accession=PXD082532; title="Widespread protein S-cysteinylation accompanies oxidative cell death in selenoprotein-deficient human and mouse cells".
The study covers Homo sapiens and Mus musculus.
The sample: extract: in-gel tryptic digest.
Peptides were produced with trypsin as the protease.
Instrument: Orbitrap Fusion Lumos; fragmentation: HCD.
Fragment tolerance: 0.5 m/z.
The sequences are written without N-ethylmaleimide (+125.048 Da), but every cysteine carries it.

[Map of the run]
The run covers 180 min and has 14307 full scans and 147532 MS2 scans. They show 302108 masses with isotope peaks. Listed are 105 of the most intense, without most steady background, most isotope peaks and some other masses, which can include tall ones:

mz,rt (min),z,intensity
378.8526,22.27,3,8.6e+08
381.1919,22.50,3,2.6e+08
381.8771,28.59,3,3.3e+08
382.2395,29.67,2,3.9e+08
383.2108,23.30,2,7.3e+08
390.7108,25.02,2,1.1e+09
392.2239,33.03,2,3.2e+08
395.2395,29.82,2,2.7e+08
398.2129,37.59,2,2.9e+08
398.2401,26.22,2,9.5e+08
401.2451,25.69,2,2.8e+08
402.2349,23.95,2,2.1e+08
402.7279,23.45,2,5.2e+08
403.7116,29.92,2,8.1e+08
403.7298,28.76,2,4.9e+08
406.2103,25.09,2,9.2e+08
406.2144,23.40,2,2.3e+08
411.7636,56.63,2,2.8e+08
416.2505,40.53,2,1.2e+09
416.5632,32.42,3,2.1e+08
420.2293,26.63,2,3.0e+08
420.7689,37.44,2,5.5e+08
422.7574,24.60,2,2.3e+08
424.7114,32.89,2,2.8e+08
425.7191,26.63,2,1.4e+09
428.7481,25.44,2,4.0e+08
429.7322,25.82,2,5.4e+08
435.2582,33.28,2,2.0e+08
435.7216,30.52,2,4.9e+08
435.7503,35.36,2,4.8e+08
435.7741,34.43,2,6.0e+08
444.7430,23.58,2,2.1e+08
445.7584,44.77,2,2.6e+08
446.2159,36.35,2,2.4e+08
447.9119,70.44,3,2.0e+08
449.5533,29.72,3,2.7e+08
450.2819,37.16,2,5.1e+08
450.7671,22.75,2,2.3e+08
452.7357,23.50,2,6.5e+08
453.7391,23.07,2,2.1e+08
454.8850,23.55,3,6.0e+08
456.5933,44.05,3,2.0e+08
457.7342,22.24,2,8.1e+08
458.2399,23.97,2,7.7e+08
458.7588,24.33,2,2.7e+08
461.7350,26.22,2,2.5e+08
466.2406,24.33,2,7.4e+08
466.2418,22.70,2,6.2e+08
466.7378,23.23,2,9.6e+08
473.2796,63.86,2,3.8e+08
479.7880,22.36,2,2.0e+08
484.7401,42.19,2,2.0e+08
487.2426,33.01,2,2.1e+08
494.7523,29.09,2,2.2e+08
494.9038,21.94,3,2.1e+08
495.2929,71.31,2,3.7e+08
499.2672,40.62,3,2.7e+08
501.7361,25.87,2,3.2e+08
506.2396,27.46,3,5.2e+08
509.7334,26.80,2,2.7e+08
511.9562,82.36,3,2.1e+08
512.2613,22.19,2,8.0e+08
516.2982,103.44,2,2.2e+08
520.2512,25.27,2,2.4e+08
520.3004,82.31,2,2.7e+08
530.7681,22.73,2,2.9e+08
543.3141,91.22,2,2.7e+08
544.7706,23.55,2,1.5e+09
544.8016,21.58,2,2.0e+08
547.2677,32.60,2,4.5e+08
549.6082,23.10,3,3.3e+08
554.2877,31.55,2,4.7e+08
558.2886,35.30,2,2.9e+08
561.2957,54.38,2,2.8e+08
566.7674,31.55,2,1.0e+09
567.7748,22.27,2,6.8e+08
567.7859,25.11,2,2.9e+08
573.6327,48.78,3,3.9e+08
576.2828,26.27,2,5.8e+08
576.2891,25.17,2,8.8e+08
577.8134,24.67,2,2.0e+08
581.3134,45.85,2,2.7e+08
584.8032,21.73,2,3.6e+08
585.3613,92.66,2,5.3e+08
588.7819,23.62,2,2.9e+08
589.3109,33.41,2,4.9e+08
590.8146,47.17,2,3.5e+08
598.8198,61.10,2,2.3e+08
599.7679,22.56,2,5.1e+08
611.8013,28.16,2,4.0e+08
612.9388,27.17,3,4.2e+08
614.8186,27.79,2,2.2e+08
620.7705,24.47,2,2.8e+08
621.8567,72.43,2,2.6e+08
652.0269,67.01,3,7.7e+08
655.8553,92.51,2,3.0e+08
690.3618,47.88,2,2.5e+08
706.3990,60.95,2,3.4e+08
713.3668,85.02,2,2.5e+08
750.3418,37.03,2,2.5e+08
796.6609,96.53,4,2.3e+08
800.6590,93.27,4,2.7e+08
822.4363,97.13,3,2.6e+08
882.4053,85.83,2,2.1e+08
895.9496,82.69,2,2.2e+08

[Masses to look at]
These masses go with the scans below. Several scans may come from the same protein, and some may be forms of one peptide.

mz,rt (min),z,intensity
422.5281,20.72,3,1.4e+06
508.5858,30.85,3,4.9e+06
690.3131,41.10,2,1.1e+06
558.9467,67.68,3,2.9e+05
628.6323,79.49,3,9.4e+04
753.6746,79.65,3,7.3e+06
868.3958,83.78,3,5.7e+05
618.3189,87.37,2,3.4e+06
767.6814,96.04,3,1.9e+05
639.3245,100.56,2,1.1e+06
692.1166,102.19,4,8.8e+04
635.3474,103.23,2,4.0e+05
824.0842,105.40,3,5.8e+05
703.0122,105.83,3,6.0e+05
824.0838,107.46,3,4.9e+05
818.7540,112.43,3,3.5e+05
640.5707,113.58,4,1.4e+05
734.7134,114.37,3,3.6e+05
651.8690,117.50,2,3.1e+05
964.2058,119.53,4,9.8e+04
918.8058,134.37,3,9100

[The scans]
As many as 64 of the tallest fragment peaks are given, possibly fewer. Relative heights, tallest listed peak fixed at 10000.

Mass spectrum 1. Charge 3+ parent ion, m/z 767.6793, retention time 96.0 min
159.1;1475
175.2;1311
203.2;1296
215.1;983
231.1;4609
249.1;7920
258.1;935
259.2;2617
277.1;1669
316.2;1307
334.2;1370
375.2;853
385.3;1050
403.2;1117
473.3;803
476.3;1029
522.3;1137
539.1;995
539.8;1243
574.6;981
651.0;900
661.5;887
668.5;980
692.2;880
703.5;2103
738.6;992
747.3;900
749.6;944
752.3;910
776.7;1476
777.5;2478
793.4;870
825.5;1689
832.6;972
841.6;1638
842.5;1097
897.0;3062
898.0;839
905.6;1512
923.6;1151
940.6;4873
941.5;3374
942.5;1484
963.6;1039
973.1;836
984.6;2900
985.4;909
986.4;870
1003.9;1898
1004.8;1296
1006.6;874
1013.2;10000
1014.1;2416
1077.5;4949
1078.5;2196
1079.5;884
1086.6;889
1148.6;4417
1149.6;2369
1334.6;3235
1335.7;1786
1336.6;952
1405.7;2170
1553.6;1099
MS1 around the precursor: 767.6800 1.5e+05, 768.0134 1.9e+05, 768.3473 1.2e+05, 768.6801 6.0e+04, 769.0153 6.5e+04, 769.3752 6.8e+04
Fragment ions:
1013.2 → y18^2
249.1 → a2
1077.5 → y9
940.6 → y8
1148.6 → y10
941.5 → y8+i
1334.6 → y11
984.6 → y17^2
259.2 → b2-H2O
1149.6 → y10+i
1078.5 → y9+i
1405.7 → y12
703.5 → y12^2
1335.7 → y11+i
825.5 → y7
277.1 → b2
841.6 → y14^2
905.6 → y15^2
159.1 → imm W
334.2 → b3
175.2 → y1
316.2 → b3-H2O
522.3 → y4
403.2 → b4-H2O
832.6 → y14-H2O^2
1086.6 → y19^2
Peptide call: (+42.01)-SFGSAQEFAWAHDSSEYAIR
Confidence: 75%
Alternatives: none found
Protein: Coatomer subunit beta' (COPB2, P35606, Homo sapiens), if the peptide is right

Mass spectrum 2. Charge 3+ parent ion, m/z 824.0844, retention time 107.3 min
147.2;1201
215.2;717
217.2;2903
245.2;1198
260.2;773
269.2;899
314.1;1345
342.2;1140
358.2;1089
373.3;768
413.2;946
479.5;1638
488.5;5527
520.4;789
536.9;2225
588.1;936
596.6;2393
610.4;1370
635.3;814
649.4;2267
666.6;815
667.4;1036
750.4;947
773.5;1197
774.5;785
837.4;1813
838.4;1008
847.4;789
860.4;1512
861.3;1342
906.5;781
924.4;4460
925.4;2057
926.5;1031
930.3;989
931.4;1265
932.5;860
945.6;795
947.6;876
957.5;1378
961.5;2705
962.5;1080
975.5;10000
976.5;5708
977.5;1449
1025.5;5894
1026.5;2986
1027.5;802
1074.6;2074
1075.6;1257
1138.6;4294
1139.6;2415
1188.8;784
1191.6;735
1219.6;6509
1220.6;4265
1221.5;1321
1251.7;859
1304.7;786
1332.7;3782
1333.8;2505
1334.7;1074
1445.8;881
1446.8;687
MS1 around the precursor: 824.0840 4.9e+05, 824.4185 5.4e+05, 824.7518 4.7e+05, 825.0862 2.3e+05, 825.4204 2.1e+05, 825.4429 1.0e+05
Fragment ions:
975.5 → b8
1219.6 → b10
1025.5 → y9
976.5 → b8+i
488.5 → b8^2
924.4 → y8
1138.6 → y10
1220.6 → b10+i
1332.7 → b11
1026.5 → y9+i
1333.8 → b11+i
1139.6 → y10+i
649.4 → b5
536.9 → b9^2
925.4 → y8+i
837.4 → y7
957.5 → b8-H2O
610.4 → b10^2
314.1 → a2
147.2 → y1
342.2 → b2
838.4 → y7+i
750.4 → y6
413.2 → b3
1445.8 → b12
1251.7 → y11
635.3 → y5
520.4 → y4
847.4 → b7
1304.7 → a11
906.5 → y8-H2O
260.2 → y2
373.3 → y3
1191.6 → a10
1446.8 → b12+i
Peptide call: CIAVHPTQPFILTSSDDM(+15.99)LIK
Confidence: 99%
Alternatives: none found
Protein: Coatomer subunit beta' (COPB2, P35606, Homo sapiens)

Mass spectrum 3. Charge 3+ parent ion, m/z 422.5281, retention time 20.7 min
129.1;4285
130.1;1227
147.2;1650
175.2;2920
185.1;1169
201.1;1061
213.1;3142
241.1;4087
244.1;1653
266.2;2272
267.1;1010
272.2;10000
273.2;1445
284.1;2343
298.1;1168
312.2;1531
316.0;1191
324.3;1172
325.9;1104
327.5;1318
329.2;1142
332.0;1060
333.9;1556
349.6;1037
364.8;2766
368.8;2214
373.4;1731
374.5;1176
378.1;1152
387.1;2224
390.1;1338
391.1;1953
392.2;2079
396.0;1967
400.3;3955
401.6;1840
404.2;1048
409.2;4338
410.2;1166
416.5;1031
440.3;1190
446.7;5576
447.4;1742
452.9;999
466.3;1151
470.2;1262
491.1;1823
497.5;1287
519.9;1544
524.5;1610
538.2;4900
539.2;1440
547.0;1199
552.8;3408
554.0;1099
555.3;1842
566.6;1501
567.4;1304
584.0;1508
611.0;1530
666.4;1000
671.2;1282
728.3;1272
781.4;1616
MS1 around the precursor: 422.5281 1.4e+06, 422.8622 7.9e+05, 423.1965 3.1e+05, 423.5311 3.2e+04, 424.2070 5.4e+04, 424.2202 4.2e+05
Fragment ions:
272.2 → y2
538.2 → y4
409.2 → y3
175.2 → y1
364.8 → b6^2 or b9^3
491.1 → y8^2
781.4 → y6
333.9 → y5^2
539.2 → y4+i
728.3 → b6
410.2 → y3+i
329.2 → a3
201.1 → a1
666.4 → y5
Peptide call: CGAQDKEHPR
Confidence: 99%
Alternatives: none found
Protein: Methylthioribulose-1-phosphate dehydratase (APIP, Q96GX9, Homo sapiens)

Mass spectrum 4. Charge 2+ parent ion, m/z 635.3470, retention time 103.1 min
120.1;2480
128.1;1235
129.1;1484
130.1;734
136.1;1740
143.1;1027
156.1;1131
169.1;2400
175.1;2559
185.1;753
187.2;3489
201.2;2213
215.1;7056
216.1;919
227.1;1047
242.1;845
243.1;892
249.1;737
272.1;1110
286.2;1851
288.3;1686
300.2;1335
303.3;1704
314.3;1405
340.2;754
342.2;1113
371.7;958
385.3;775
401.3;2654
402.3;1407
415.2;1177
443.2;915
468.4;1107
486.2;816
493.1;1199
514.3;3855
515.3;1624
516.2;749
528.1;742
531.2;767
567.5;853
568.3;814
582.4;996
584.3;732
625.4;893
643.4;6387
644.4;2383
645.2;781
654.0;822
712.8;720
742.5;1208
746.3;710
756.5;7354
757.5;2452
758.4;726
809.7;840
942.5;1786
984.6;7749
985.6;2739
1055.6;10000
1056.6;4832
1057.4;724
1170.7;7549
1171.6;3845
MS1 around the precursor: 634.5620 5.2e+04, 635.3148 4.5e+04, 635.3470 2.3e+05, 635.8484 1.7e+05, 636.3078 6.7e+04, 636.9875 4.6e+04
Fragment ions:
1055.6 → y8
984.6 → y7
1170.7 → y9
756.5 → y6
215.1 → b2
643.4 → y5
1056.6 → y8+i
514.3 → y4 or b4
1171.6 → y9+i
187.2 → a2
985.6 → y7+i
401.3 → y3
175.1 → y1
757.5 → y6+i
644.4 → y5+i
286.2 → b3
288.3 → y2
493.1 → y7^2
625.4 → y5-H2O
486.2 → a4
Peptide call: VDACLELLIR
Confidence: 99%
Alternatives: none found
Protein: Coatomer subunit beta' (COPB2, P35606, Homo sapiens)

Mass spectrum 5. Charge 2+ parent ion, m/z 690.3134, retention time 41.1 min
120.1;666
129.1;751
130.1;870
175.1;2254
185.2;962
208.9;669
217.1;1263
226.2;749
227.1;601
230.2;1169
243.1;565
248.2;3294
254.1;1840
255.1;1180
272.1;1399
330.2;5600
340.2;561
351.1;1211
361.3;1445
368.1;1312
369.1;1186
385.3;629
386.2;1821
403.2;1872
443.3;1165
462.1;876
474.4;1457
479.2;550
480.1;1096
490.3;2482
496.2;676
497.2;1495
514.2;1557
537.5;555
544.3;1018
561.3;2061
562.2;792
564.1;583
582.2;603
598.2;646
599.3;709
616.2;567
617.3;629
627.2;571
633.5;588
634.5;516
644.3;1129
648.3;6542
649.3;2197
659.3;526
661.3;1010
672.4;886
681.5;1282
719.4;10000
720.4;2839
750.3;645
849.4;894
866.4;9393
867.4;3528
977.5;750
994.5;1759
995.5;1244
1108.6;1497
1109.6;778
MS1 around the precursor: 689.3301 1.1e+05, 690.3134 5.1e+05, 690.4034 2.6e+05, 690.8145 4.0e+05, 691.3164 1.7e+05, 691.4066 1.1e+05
Fragment ions:
719.4 → y7
866.4 → y8
648.3 → y6
867.4 → y8+i
720.4 → y7+i
490.3 → y4
175.1 → y1
649.3 → y6+i
561.3 → y5
403.2 → y3
254.1 → b2-H2O
386.2 → b3
994.5 → y9
514.2 → b4
1108.6 → y10
497.2 → b4-NH3
272.1 → b2
368.1 → b3-H2O
681.5 → precursor-H2O^2
995.5 → y9+i
644.3 → b5-NH3
544.3 → y5-NH3
661.3 → b5
849.4 → y8-NH3
130.1 → a1
562.2 → y5+i
1109.6 → y10+i
496.2 → b4-H2O
120.1 → imm F
385.3 → y3-H2O
Peptide call: (+42.01)-DNNQFASASLDR
Confidence: 35%
Alternatives: none found
Protein: Coatomer subunit beta' (COPB2, P35606, Homo sapiens), if the peptide is right

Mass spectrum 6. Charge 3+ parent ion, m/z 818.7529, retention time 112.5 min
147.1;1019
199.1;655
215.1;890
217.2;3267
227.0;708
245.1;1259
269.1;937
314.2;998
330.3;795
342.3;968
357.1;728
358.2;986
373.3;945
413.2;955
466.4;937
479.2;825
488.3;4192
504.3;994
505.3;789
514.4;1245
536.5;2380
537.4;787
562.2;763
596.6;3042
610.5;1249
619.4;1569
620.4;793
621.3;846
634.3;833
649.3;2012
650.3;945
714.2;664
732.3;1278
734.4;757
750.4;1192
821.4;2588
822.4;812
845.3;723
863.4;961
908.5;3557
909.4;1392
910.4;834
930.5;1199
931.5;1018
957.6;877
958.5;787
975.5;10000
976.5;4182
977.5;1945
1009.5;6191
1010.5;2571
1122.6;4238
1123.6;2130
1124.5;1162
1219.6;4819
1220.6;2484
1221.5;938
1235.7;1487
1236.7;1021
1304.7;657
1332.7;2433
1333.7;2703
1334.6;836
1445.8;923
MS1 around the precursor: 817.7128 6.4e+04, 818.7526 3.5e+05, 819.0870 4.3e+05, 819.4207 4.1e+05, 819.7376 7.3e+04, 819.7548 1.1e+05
Relative to scan 2, this peptide measures about 15.99 Da lighter. Recurring here: scan 2's b8, b8^2, b10, b10^2, b11, b12, y1 and y3. Moved by the same mass: scan 2's y4 to 504.3, y5 to 619.4, y6 to 734.4, y7 to 821.4, y8 to 908.5.
Fragment ions:
975.5 → b8
1009.5 → y9
1219.6 → b10
1122.6 → y10
488.3 → b8^2
976.5 → b8+i
908.5 → y8
821.4 → y7
1010.5 → y9+i
1220.6 → b10+i
1332.7 → b11
1123.6 → y10+i
649.3 → b5
619.4 → y5
1235.7 → y11
909.4 → y8+i
610.5 → b10^2
1236.7 → y11+i
147.1 → y1
314.2 → a2
504.3 → y4
342.3 → b2
413.2 → b3
373.3 → y3
650.3 → b5+i
1445.8 → b12
957.6 → b8-H2O
621.3 → a5
822.4 → y7+i
620.4 → y5+i
562.2 → y10^2
734.4 → y6
1304.7 → a11
Peptide call: CIAVHPTQPFILTSSDDMLIK
Confidence: 99%
Alternatives: none found
Protein: Coatomer subunit beta' (COPB2, P35606, Homo sapiens)

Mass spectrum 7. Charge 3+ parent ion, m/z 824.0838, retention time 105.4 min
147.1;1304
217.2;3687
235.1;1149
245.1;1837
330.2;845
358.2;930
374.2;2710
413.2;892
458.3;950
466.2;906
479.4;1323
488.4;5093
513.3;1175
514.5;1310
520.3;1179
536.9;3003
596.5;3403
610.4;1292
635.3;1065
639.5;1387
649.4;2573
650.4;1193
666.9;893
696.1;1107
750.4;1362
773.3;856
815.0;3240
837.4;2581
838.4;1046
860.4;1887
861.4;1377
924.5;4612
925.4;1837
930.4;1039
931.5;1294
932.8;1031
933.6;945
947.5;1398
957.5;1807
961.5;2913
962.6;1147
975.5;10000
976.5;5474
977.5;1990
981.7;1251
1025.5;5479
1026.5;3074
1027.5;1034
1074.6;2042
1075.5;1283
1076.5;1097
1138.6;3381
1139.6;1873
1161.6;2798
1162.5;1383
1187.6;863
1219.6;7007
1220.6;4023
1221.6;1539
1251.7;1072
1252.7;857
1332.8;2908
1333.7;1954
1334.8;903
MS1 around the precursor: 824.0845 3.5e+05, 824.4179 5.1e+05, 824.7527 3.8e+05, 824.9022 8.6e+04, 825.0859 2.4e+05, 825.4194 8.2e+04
Same precursor as scan 2, but 2 min earlier. The peaks in common include scan 2's y4, y5, y6, y7, y8, y9, y10 and y11.
Fragment ions:
975.5 → b8
1219.6 → b10
1025.5 → y9
976.5 → b8+i
488.4 → b8^2
924.5 → y8
1220.6 → b10+i
1138.6 → y10
1026.5 → y9+i
536.9 → b9^2
1332.8 → b11
837.4 → y7
649.4 → b5
1333.7 → b11+i
1139.6 → y10+i
925.4 → y8+i
957.5 → b8-H2O
947.5 → a8
750.4 → y6
147.1 → y1
610.4 → b10^2
650.4 → b5+i
520.3 → y4
513.3 → y9^2
1251.7 → y11
635.3 → y5
838.4 → y7+i
666.9 → b11^2
413.2 → b3
1252.7 → y11+i
Peptide call: CIAVHPTQPFILTSSDDM(+15.99)LIK
Confidence: 99%
Alternatives: none found
Protein: Coatomer subunit beta' (COPB2, P35606, Homo sapiens)

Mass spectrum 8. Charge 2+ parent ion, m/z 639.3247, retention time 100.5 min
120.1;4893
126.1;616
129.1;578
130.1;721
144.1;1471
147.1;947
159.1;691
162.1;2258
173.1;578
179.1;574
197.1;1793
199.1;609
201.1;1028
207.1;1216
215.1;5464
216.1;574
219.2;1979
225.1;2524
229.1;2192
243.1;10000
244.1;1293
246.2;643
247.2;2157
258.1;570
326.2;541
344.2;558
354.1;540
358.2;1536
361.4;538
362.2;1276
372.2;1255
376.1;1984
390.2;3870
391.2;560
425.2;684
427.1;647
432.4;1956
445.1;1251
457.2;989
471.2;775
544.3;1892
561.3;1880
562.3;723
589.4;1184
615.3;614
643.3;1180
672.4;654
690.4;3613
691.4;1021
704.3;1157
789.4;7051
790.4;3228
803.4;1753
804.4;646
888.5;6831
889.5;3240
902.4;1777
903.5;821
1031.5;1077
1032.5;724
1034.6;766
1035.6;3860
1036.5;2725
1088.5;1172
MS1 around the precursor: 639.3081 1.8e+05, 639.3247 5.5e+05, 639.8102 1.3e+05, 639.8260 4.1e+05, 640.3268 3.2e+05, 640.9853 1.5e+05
Fragment ions:
243.1 → b2
789.4 → y6
888.5 → y7
215.1 → a2
120.1 → imm F
390.2 → b3
1035.6 → y8
690.4 → y5
889.5 → y7+i
790.4 → y6+i
1036.5 → y8+i
225.1 → b2-H2O
229.1 → y2-NH3
432.4 → y3
544.3 → y4-NH3
561.3 → y4
144.1 → a1
362.2 → a3
372.2 → b3-H2O
445.1 → y7^2
1088.5 → y9-H2O
691.4 → y5+i
147.1 → y1
471.2 → b4-H2O
1032.5 → b8
562.3 → y4+i
130.1 → y1-NH3
159.1 → imm W
672.4 → y5-H2O
246.2 → y2
129.1 → y1-H2O
391.2 → b3+i
Peptide call: (+42.01)-EAFVVEEWVK
Confidence: 80%
Alternatives: none found
Protein: Coatomer subunit beta' (COPB2, P35606, Homo sapiens), if the peptide is right

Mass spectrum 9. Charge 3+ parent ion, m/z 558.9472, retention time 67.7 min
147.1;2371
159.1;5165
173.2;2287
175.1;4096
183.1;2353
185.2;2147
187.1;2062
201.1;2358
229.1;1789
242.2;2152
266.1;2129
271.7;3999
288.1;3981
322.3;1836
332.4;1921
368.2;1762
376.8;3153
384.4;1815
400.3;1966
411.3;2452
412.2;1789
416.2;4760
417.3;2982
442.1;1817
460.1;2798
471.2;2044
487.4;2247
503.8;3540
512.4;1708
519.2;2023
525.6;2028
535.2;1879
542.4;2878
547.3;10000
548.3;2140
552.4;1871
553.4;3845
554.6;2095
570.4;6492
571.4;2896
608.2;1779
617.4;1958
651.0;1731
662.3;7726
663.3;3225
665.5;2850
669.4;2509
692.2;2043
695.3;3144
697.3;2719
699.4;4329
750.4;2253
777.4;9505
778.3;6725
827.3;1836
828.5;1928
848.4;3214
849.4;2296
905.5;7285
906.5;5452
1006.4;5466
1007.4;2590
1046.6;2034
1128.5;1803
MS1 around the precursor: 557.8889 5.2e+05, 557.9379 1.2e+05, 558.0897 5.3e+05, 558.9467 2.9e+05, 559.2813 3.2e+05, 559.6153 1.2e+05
Fragment ions:
547.3 → y4
777.4 → y6
662.3 → y5
905.5 → y8
570.4 → b4
1006.4 → y9
159.1 → imm W
416.2 → y3
175.1 → y1
288.1 → y2
553.4 → y10^2
503.8 → y9^2
663.3 → y5+i
848.4 → y7
571.4 → b4+i
1007.4 → y9+i
669.4 → b5
548.3 → y4+i
471.2 → b3
827.3 → b7
1128.5 → b10
Peptide call: (+42.01)-KNWVVTGADDMQIR
Confidence: 75%
Alternatives: none found
Protein: Coatomer subunit beta' (COPB2, P35606, Homo sapiens), if the peptide is right

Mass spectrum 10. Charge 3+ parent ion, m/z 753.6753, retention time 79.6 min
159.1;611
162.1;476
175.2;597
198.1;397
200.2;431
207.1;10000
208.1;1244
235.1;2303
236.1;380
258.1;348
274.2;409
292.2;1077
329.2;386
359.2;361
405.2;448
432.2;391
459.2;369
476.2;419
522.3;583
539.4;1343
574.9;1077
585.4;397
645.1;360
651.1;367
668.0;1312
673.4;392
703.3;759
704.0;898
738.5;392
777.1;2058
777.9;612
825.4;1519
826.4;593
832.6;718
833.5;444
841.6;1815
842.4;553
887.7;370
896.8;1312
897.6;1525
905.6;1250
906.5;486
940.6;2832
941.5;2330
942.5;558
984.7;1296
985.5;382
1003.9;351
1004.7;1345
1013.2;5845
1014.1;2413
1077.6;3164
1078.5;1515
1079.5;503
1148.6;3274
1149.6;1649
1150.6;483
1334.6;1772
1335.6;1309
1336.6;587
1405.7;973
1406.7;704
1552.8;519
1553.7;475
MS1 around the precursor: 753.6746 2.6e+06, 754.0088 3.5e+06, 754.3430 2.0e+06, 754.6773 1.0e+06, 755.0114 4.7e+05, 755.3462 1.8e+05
Fragment ions:
207.1 → a2
1013.2 → y18^2
1148.6 → y10
1077.6 → y9
940.6 → y8
235.1 → b2
777.1 → y13^2
841.6 → y14^2
1334.6 → y11
1149.6 → y10+i
825.4 → y7
1078.5 → y9+i
539.4 → y9^2
668.0 → y11^2
1335.6 → y11+i
984.7 → y17^2
905.6 → y15^2
292.2 → b3
574.9 → y10^2
1405.7 → y12
703.3 → y12^2
832.6 → y14-H2O^2
1406.7 → y12+i
159.1 → imm W
175.2 → y1
522.3 → y4
1552.8 → y13
1553.7 → y13+i
274.2 → b3-H2O
738.5 → y6
432.2 → b5-H2O
359.2 → y3
Peptide call: SFGSAQEFAWAHDSSEYAIR
Confidence: 99%
Alternatives: none found
Protein: Coatomer subunit beta' (COPB2, P35606, Homo sapiens)

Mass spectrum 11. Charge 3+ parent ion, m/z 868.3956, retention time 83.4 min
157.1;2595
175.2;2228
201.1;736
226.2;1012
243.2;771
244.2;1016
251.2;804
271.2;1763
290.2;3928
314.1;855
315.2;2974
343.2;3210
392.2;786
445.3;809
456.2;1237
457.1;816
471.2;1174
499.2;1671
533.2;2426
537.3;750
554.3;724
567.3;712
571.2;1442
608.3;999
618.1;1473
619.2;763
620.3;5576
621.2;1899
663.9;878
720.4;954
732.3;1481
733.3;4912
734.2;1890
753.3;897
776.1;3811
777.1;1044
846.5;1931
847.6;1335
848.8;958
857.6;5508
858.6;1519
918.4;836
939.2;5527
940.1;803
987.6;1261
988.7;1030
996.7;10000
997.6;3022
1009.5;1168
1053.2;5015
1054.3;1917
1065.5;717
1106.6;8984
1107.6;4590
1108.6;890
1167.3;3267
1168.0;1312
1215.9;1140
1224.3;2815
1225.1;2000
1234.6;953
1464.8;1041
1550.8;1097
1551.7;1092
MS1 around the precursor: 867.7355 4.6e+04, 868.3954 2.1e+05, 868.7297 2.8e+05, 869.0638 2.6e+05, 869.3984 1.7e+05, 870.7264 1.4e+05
Fragment ions:
996.7 → y18^2
1106.6 → y10
620.3 → y6
939.2 → y17^2
857.6 → y16^2
1053.2 → y19^2
733.3 → y7
1107.6 → y10+i
290.2 → y2
776.1 → y15^2
1167.3 → y20^2
1224.3 → y21^2
157.1 → b2
533.2 → y5
175.2 → y1
846.5 → y8
621.2 → y6+i
734.2 → y7+i
271.2 → b3
499.2 → b4
732.3 → y14^2
618.1 → y11^2
847.6 → y8+i
987.6 → y18-H2O^2
471.2 → a4
1009.5 → y9
1550.8 → y15
1551.7 → y15+i
1234.6 → y11
243.2 → a3
554.3 → y10^2
Peptide call: GVNCIDYYSGGDKPYLISGADDR
Confidence: 99%
Alternatives: none found
Protein: Coatomer subunit beta' (COPB2, P35606, Homo sapiens)

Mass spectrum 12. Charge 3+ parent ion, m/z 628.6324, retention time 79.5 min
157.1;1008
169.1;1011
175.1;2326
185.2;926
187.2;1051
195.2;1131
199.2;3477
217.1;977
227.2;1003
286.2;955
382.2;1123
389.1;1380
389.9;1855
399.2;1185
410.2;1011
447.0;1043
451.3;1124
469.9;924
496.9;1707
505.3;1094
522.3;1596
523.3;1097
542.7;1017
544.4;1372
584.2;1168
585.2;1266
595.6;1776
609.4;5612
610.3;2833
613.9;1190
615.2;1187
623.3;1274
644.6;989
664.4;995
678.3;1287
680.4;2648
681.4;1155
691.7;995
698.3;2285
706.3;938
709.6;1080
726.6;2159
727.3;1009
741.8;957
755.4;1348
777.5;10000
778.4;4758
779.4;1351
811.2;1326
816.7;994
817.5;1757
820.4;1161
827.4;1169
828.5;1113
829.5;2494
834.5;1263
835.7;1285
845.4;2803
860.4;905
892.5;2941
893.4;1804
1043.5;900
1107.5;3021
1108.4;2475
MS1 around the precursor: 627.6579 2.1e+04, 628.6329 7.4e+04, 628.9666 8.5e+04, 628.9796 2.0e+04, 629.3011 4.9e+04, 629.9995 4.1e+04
Fragment ions:
777.5 → y7
609.4 → y5
778.4 → y7+i
1107.5 → b10
892.5 → y8
610.3 → y5+i
845.4 → b8
680.4 → y6
1108.4 → b10+i
175.1 → y1
698.3 → b7
893.4 → y8+i
496.9 → b9^2
522.3 → y4
399.2 → b4
827.4 → b8-H2O
681.4 → y6+i
451.3 → y3
505.3 → y4-NH3
447.0 → y8^2
157.1 → y1-H2O
Peptide call: IPSTPDSFM(+15.99)DPASALYR
Confidence: 99%
Alternatives: none found
Protein: Proteasome subunit beta type-4 (PSMB4, P28070, Homo sapiens)

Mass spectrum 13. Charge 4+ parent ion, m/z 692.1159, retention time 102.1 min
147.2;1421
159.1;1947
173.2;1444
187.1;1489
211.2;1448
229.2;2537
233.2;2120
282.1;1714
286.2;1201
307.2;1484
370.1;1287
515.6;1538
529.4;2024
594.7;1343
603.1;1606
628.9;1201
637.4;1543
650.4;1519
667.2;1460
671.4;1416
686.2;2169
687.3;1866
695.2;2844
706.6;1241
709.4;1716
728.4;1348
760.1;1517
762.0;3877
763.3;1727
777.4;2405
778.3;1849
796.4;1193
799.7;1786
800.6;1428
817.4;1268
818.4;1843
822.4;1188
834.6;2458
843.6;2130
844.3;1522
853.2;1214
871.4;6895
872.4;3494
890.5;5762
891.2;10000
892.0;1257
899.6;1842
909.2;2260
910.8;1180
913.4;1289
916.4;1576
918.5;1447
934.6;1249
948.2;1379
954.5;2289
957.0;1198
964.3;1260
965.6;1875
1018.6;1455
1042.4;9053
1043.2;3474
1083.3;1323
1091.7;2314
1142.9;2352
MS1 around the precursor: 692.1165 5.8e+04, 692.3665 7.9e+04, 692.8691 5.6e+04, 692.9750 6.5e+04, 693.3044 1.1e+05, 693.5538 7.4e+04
Fragment ions:
1042.4 → y18^2
871.4 → y8 or b8
890.5 → y15^2
762.0 → y20^3
695.2 → y18^3
777.4 → y13^2
1091.7 → y19^2
709.4 → y12^2
282.1 → b2-NH3
147.2 → y1
948.2 → y16^2 or b16^2
1083.3 → b10
370.1 → b3
Peptide call: (+42.01)-QQALTVSTDPEHRFELALQLGELK
Confidence: 80%
Alternatives: none found
Protein: Coatomer subunit beta' (COPB2, P35606, Homo sapiens), if the peptide is right

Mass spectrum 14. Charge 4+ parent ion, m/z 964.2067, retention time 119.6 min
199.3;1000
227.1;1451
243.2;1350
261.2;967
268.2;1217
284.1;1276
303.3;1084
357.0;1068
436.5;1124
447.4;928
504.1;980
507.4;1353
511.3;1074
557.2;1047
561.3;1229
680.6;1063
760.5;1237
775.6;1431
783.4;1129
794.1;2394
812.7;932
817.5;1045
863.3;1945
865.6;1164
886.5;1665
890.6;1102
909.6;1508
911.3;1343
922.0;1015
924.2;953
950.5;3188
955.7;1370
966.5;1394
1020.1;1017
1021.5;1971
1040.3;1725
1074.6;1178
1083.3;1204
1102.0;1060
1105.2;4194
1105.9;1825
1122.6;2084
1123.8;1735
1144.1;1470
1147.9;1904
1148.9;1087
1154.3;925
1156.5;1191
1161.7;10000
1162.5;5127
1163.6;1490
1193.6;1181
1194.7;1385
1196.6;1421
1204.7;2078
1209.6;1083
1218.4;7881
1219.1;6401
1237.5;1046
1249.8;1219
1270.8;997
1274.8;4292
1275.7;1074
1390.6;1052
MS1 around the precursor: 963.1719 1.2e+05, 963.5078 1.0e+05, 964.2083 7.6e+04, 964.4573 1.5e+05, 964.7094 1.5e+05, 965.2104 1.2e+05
Fragment ions:
1161.7 → b19^2
1218.4 → b20^2
1274.8 → b21^2
1105.2 → b18^2
950.5 → y9
1122.6 → y11
1021.5 → y10
863.3 → y8
966.5 → b15^2
507.4 → y4
243.2 → y2-H2O
561.3 → b4
1193.6 → y12
511.3 → y10^2
357.0 → b2
504.1 → b3
261.2 → y2
812.7 → b20^3
Peptide call: CQFGLAQECLHHAQDYGGLLLLATASGNANM(+15.99)VNK
Confidence: 99%
Alternatives: none found
Protein: Coatomer subunit beta' (COPB2, P35606, Homo sapiens)

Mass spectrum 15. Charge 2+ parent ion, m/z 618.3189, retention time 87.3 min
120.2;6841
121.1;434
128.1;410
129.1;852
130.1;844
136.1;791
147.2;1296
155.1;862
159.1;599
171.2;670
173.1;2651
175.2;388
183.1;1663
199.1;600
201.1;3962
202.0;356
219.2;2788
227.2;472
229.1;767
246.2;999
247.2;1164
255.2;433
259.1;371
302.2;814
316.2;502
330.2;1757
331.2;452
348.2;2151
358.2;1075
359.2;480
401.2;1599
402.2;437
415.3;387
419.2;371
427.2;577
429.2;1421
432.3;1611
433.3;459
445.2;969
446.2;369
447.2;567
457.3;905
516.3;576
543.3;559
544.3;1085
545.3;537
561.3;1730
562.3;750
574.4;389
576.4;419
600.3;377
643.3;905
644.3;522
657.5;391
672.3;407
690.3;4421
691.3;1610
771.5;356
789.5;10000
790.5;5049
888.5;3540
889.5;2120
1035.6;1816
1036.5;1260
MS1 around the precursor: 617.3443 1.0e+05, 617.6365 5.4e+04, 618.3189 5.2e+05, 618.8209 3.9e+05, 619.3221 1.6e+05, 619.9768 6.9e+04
Fragment ions:
789.5 → y6
120.2 → imm F
790.5 → y6+i
690.3 → y5
201.1 → b2
888.5 → y7
173.1 → a2
348.2 → b3
889.5 → y7+i
1035.6 → y8
330.2 → b3-H2O
561.3 → y4
183.1 → b2-H2O
432.3 → y3
691.3 → y5+i
429.2 → b4-H2O
147.2 → y1
1036.5 → y8+i
544.3 → y4-NH3
246.2 → y2
445.2 → y7^2
129.1 → y1-H2O
562.3 → y4+i
159.1 → imm W
447.2 → b4
543.3 → y4-H2O
433.3 → y3+i
657.5 → b6-H2O
415.3 → y3-NH3
419.2 → a4
771.5 → y6-H2O
Peptide call: EAFVVEEWVK
Confidence: 99%
Alternatives: none found
Protein: Coatomer subunit beta' (COPB2, P35606, Homo sapiens)

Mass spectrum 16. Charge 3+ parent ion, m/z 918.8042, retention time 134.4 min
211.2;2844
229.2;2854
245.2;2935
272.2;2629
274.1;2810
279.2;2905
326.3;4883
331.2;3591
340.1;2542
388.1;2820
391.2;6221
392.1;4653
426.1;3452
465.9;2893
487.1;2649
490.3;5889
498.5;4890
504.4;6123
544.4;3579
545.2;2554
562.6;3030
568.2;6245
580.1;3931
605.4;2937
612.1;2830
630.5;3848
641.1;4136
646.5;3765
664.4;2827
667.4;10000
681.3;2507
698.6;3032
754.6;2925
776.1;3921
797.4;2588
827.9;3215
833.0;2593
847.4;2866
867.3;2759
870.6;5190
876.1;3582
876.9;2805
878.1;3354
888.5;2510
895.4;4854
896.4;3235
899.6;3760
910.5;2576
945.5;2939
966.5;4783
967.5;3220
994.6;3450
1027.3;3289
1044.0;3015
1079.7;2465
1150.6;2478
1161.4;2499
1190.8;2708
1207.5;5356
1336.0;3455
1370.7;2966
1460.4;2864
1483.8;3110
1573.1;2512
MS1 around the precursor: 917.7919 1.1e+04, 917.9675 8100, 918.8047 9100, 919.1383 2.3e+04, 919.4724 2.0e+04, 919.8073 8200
Fragment ions:
667.4 → y6
391.2 → b3
504.4 → y5
490.3 → b4
1207.5 → y11
895.4 → y8
966.5 → y9
896.4 → y8+i
967.5 → y9+i
1483.8 → y13
1370.7 → y12
245.2 → b2-H2O
465.9 → b8^2
1190.8 → y11-NH3
1079.7 → y10
Peptide call: (+42.01)-YGQVTPLEIDILYQLADLYNASGR
Confidence: 40%
Alternatives: none found
Protein: Electrogenic aspartate/glutamate antiporter SLC25A12, mitochondrial (SLC25A12, O75746, Homo sapiens), if the peptide is right

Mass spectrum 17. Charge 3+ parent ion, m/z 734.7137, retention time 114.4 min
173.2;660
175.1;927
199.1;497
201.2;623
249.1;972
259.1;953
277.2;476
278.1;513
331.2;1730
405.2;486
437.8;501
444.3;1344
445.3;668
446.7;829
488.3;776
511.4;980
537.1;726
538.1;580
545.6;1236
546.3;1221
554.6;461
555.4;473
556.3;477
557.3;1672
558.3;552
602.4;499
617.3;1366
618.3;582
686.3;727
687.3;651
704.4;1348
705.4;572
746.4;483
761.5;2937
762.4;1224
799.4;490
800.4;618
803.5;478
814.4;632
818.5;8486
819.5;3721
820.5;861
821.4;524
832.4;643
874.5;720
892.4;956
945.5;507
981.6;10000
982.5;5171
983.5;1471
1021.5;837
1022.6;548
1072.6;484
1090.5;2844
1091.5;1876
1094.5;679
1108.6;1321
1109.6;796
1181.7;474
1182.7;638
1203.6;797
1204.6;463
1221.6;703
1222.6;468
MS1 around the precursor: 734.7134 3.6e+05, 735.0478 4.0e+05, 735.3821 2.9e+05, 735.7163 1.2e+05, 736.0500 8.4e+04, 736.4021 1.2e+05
Fragment ions:
981.6 → y9
818.5 → y8
982.5 → y9+i
819.5 → y8+i
761.5 → y7
1090.5 → b10-H2O
1091.5 → b10-H2O+i
331.2 → y3
557.3 → y5
617.3 → b5
704.4 → y6
444.3 → y4
1108.6 → b10
762.4 → y7+i
511.4 → b9^2
249.1 → a2
892.4 → b8
259.1 → b2-H2O
175.1 → y1
1021.5 → b9
446.7 → b8^2
1203.6 → b11-H2O
1109.6 → b10+i
874.5 → b8-H2O
1221.6 → b11
1094.5 → y10
814.4 → b15-H2O^2
618.3 → b5+i
705.4 → y6+i
558.3 → y5+i
1022.6 → b9+i
405.2 → b3
746.4 → b6-H2O
803.5 → b7-H2O
277.2 → b2
1181.7 → y11
1222.6 → b11+i
Peptide call: (+42.01)-SFKPDFGAESIYGGFLLGVR
Confidence: 75%
Alternatives: none found
Protein: Coatomer subunit beta' (COPB2, P35606, Homo sapiens), if the peptide is right

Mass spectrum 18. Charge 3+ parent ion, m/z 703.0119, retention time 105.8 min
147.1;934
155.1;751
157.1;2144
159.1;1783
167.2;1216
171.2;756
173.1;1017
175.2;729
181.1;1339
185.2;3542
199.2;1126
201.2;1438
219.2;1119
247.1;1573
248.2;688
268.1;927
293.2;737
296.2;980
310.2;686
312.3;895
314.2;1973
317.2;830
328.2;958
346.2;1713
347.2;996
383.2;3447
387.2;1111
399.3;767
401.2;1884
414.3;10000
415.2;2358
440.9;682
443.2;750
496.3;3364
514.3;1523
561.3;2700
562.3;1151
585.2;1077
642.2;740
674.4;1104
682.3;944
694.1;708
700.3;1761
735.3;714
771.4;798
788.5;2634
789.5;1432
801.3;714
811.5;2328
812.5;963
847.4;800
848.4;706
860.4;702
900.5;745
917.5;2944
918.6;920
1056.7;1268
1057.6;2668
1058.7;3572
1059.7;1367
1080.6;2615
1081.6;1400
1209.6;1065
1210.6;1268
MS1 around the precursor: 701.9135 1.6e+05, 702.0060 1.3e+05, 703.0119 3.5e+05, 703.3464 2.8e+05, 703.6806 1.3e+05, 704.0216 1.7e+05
Fragment ions:
414.3 → y4
185.2 → b2
383.2 → b4-H2O
496.3 → b5-H2O
917.5 → y8
561.3 → y5
788.5 → y7
1080.6 → y9
415.2 → y4+i
157.1 → a2
314.2 → b3
401.2 → b4
159.1 → y3^2
700.3 → b7
514.3 → b5
201.2 → b4^2
789.5 → y7+i
1081.6 → y9+i
167.2 → b2-H2O
562.3 → y5+i
674.4 → y6
585.2 → b6
1209.6 → y10
296.2 → b3-H2O
682.3 → b7-H2O
147.1 → y1
918.6 → y8+i
317.2 → y3
847.4 → b15^2
771.4 → y7-NH3
399.3 → b8^2
900.5 → y8-NH3
293.2 → b6^2
440.9 → b9-H2O^2
Peptide call: (+42.01)-AAESLADPTEYENLFPGLK
Confidence: 85%
Alternatives: none found
Protein: Coatomer subunit beta' (COPB2, P35606, Homo sapiens)

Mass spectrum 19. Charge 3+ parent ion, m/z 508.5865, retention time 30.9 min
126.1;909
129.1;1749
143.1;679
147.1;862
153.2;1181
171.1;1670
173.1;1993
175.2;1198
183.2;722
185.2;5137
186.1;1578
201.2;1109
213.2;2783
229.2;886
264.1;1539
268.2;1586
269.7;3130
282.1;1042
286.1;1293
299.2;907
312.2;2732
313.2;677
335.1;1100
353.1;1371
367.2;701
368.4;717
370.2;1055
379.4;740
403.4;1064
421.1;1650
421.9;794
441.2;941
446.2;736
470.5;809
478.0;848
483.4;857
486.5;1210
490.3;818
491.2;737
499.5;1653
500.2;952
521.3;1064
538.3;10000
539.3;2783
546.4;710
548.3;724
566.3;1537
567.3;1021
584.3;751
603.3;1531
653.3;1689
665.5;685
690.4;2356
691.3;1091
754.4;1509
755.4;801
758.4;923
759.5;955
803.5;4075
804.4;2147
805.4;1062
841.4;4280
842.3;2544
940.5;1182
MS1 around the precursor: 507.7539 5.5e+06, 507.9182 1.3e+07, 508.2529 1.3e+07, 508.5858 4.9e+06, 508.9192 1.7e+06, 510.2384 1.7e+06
Fragment ions:
538.3 → y4
841.4 → y7
269.7 → y4^2
539.3 → y4+i
312.2 → y2
842.3 → y7+i
653.3 → y5
171.1 → b1
566.3 → b5-H2O
754.4 → y6
353.1 → b3-NH3
175.2 → y1
940.5 → y8
521.3 → y9^2 or y4-NH3
370.2 → b3
282.1 → b2-NH3
441.2 → y3
299.2 → b2
483.4 → b4
755.4 → y6+i
584.3 → b5
665.5 → b6-H2O
143.1 → a1
Peptide call: (+42.01)-QQALTVSTDPEHR
Confidence: 90%
Alternatives: none found
Protein: Coatomer subunit beta' (COPB2, P35606, Homo sapiens)

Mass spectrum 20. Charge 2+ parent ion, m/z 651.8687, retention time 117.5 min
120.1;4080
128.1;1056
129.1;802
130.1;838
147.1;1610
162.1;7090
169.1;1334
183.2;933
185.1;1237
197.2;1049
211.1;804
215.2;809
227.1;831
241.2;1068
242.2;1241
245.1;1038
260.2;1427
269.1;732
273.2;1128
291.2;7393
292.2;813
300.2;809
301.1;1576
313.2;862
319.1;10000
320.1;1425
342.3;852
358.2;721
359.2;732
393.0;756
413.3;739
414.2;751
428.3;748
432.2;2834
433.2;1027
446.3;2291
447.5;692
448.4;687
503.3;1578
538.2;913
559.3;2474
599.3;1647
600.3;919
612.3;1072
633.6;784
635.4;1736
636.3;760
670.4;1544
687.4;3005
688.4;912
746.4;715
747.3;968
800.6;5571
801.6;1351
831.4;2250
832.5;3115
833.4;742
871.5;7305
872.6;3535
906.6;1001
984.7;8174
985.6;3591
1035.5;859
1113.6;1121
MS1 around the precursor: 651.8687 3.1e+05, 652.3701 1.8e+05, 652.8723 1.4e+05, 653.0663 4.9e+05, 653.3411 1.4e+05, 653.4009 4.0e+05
Fragment ions:
319.1 → b2
984.7 → y9
291.2 → a2
871.5 → y8
162.1 → a1
800.6 → y7
120.1 → imm F
985.6 → y9+i
872.6 → y8+i
687.4 → y6
432.2 → b3
559.3 → y5
446.3 → y4
147.1 → y1
503.3 → b4
301.1 → b2-H2O
670.4 → y6-NH3
260.2 → y2
801.6 → y7+i
242.2 → y2-H2O
1113.6 → y10
433.2 → b3+i
688.4 → y6+i
130.1 → y1-NH3
414.2 → b3-H2O
428.3 → y4-H2O
Peptide call: (+42.01)-FELALQLGELK
Confidence: 70%
Alternatives: none found
Protein: Coatomer subunit beta' (COPB2, P35606, Homo sapiens), if the peptide is right

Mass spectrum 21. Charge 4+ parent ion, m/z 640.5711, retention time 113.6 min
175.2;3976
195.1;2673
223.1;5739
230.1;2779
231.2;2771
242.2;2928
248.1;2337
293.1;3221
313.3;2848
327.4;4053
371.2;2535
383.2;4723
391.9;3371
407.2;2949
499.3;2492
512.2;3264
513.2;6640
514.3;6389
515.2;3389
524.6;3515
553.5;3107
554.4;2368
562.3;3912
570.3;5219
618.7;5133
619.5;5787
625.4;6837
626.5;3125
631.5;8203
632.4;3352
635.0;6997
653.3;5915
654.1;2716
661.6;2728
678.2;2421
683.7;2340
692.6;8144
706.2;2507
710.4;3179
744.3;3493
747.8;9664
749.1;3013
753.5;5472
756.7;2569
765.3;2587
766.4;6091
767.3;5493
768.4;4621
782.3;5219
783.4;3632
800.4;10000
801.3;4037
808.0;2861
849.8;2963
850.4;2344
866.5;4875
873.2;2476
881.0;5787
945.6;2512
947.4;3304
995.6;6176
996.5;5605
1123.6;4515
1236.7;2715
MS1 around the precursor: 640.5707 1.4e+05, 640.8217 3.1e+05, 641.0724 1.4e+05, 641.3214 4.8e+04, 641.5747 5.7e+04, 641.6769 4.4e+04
Fragment ions:
800.4 → b6
692.6 → y11^2
625.4 → y5
995.6 → y8 or y16^2
653.3 → b5-H2O or b10-H2O^2
753.5 → y6
570.3 → b4
866.5 → y7
383.2 → y3
1123.6 → y9
801.3 → b6+i
175.2 → y1
947.4 → b7
512.2 → y4
293.1 → b2
626.5 → y5+i
407.2 → b3
313.3 → y5^2
1236.7 → y10
756.7 → y12^2 or y18^3
Peptide call: (+42.01)-HLNYTEFTQFLQELQLEHAR
Confidence: 75%
Alternatives: none found
Protein: Electrogenic aspartate/glutamate antiporter SLC25A12, mitochondrial (SLC25A12, O75746, Homo sapiens), if the peptide is right

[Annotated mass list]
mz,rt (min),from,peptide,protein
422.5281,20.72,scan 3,CGAQDKEHPR,APIP
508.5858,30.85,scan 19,(+42.01)-QQALTVSTDPEHR,COPB2
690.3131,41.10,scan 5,(+42.01)-DNNQFASASLDR (only a guess),"COPB2, if the peptide is right"
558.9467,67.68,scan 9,(+42.01)-KNWVVTGADDMQIR (uncertain),"COPB2, if the peptide is right"
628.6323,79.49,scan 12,IPSTPDSFM(+15.99)DPASALYR,PSMB4
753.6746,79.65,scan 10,SFGSAQEFAWAHDSSEYAIR,COPB2
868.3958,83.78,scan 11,GVNCIDYYSGGDKPYLISGADDR,COPB2
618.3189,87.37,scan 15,EAFVVEEWVK,COPB2
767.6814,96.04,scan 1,(+42.01)-SFGSAQEFAWAHDSSEYAIR (uncertain),"COPB2, if the peptide is right"
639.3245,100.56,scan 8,(+42.01)-EAFVVEEWVK (uncertain),"COPB2, if the peptide is right"
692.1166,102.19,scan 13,(+42.01)-QQALTVSTDPEHRFELALQLGELK (uncertain),"COPB2, if the peptide is right"
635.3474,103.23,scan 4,VDACLELLIR,COPB2
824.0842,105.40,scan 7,CIAVHPTQPFILTSSDDM(+15.99)LIK,COPB2
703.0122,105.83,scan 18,(+42.01)-AAESLADPTEYENLFPGLK,COPB2
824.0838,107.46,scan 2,CIAVHPTQPFILTSSDDM(+15.99)LIK,COPB2
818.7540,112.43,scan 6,CIAVHPTQPFILTSSDDMLIK,COPB2
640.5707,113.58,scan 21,(+42.01)-HLNYTEFTQFLQELQLEHAR (uncertain),"SLC25A12, if the peptide is right"
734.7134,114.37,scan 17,(+42.01)-SFKPDFGAESIYGGFLLGVR (uncertain),"COPB2, if the peptide is right"
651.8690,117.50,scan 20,(+42.01)-FELALQLGELK (uncertain),"COPB2, if the peptide is right"
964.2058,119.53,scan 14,CQFGLAQECLHHAQDYGGLLLLATASGNANM(+15.99)VNK,COPB2
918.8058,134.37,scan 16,(+42.01)-YGQVTPLEIDILYQLADLYNASGR (only a guess),"SLC25A12, if the peptide is right"

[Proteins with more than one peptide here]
- Scans 2, 4, 6, 7, 10, 11, 14, 15, 18 and 19: 8 peptides of Coatomer subunit beta' (COPB2, P35606, Homo sapiens). These scans cover residues 104-124, 187-209, 387-406, 632-644, 681-714, 738-747 and 784-812 of its 906 residues. Scans 1, 5, 8, 9, 13, 17 and 20 may belong here too.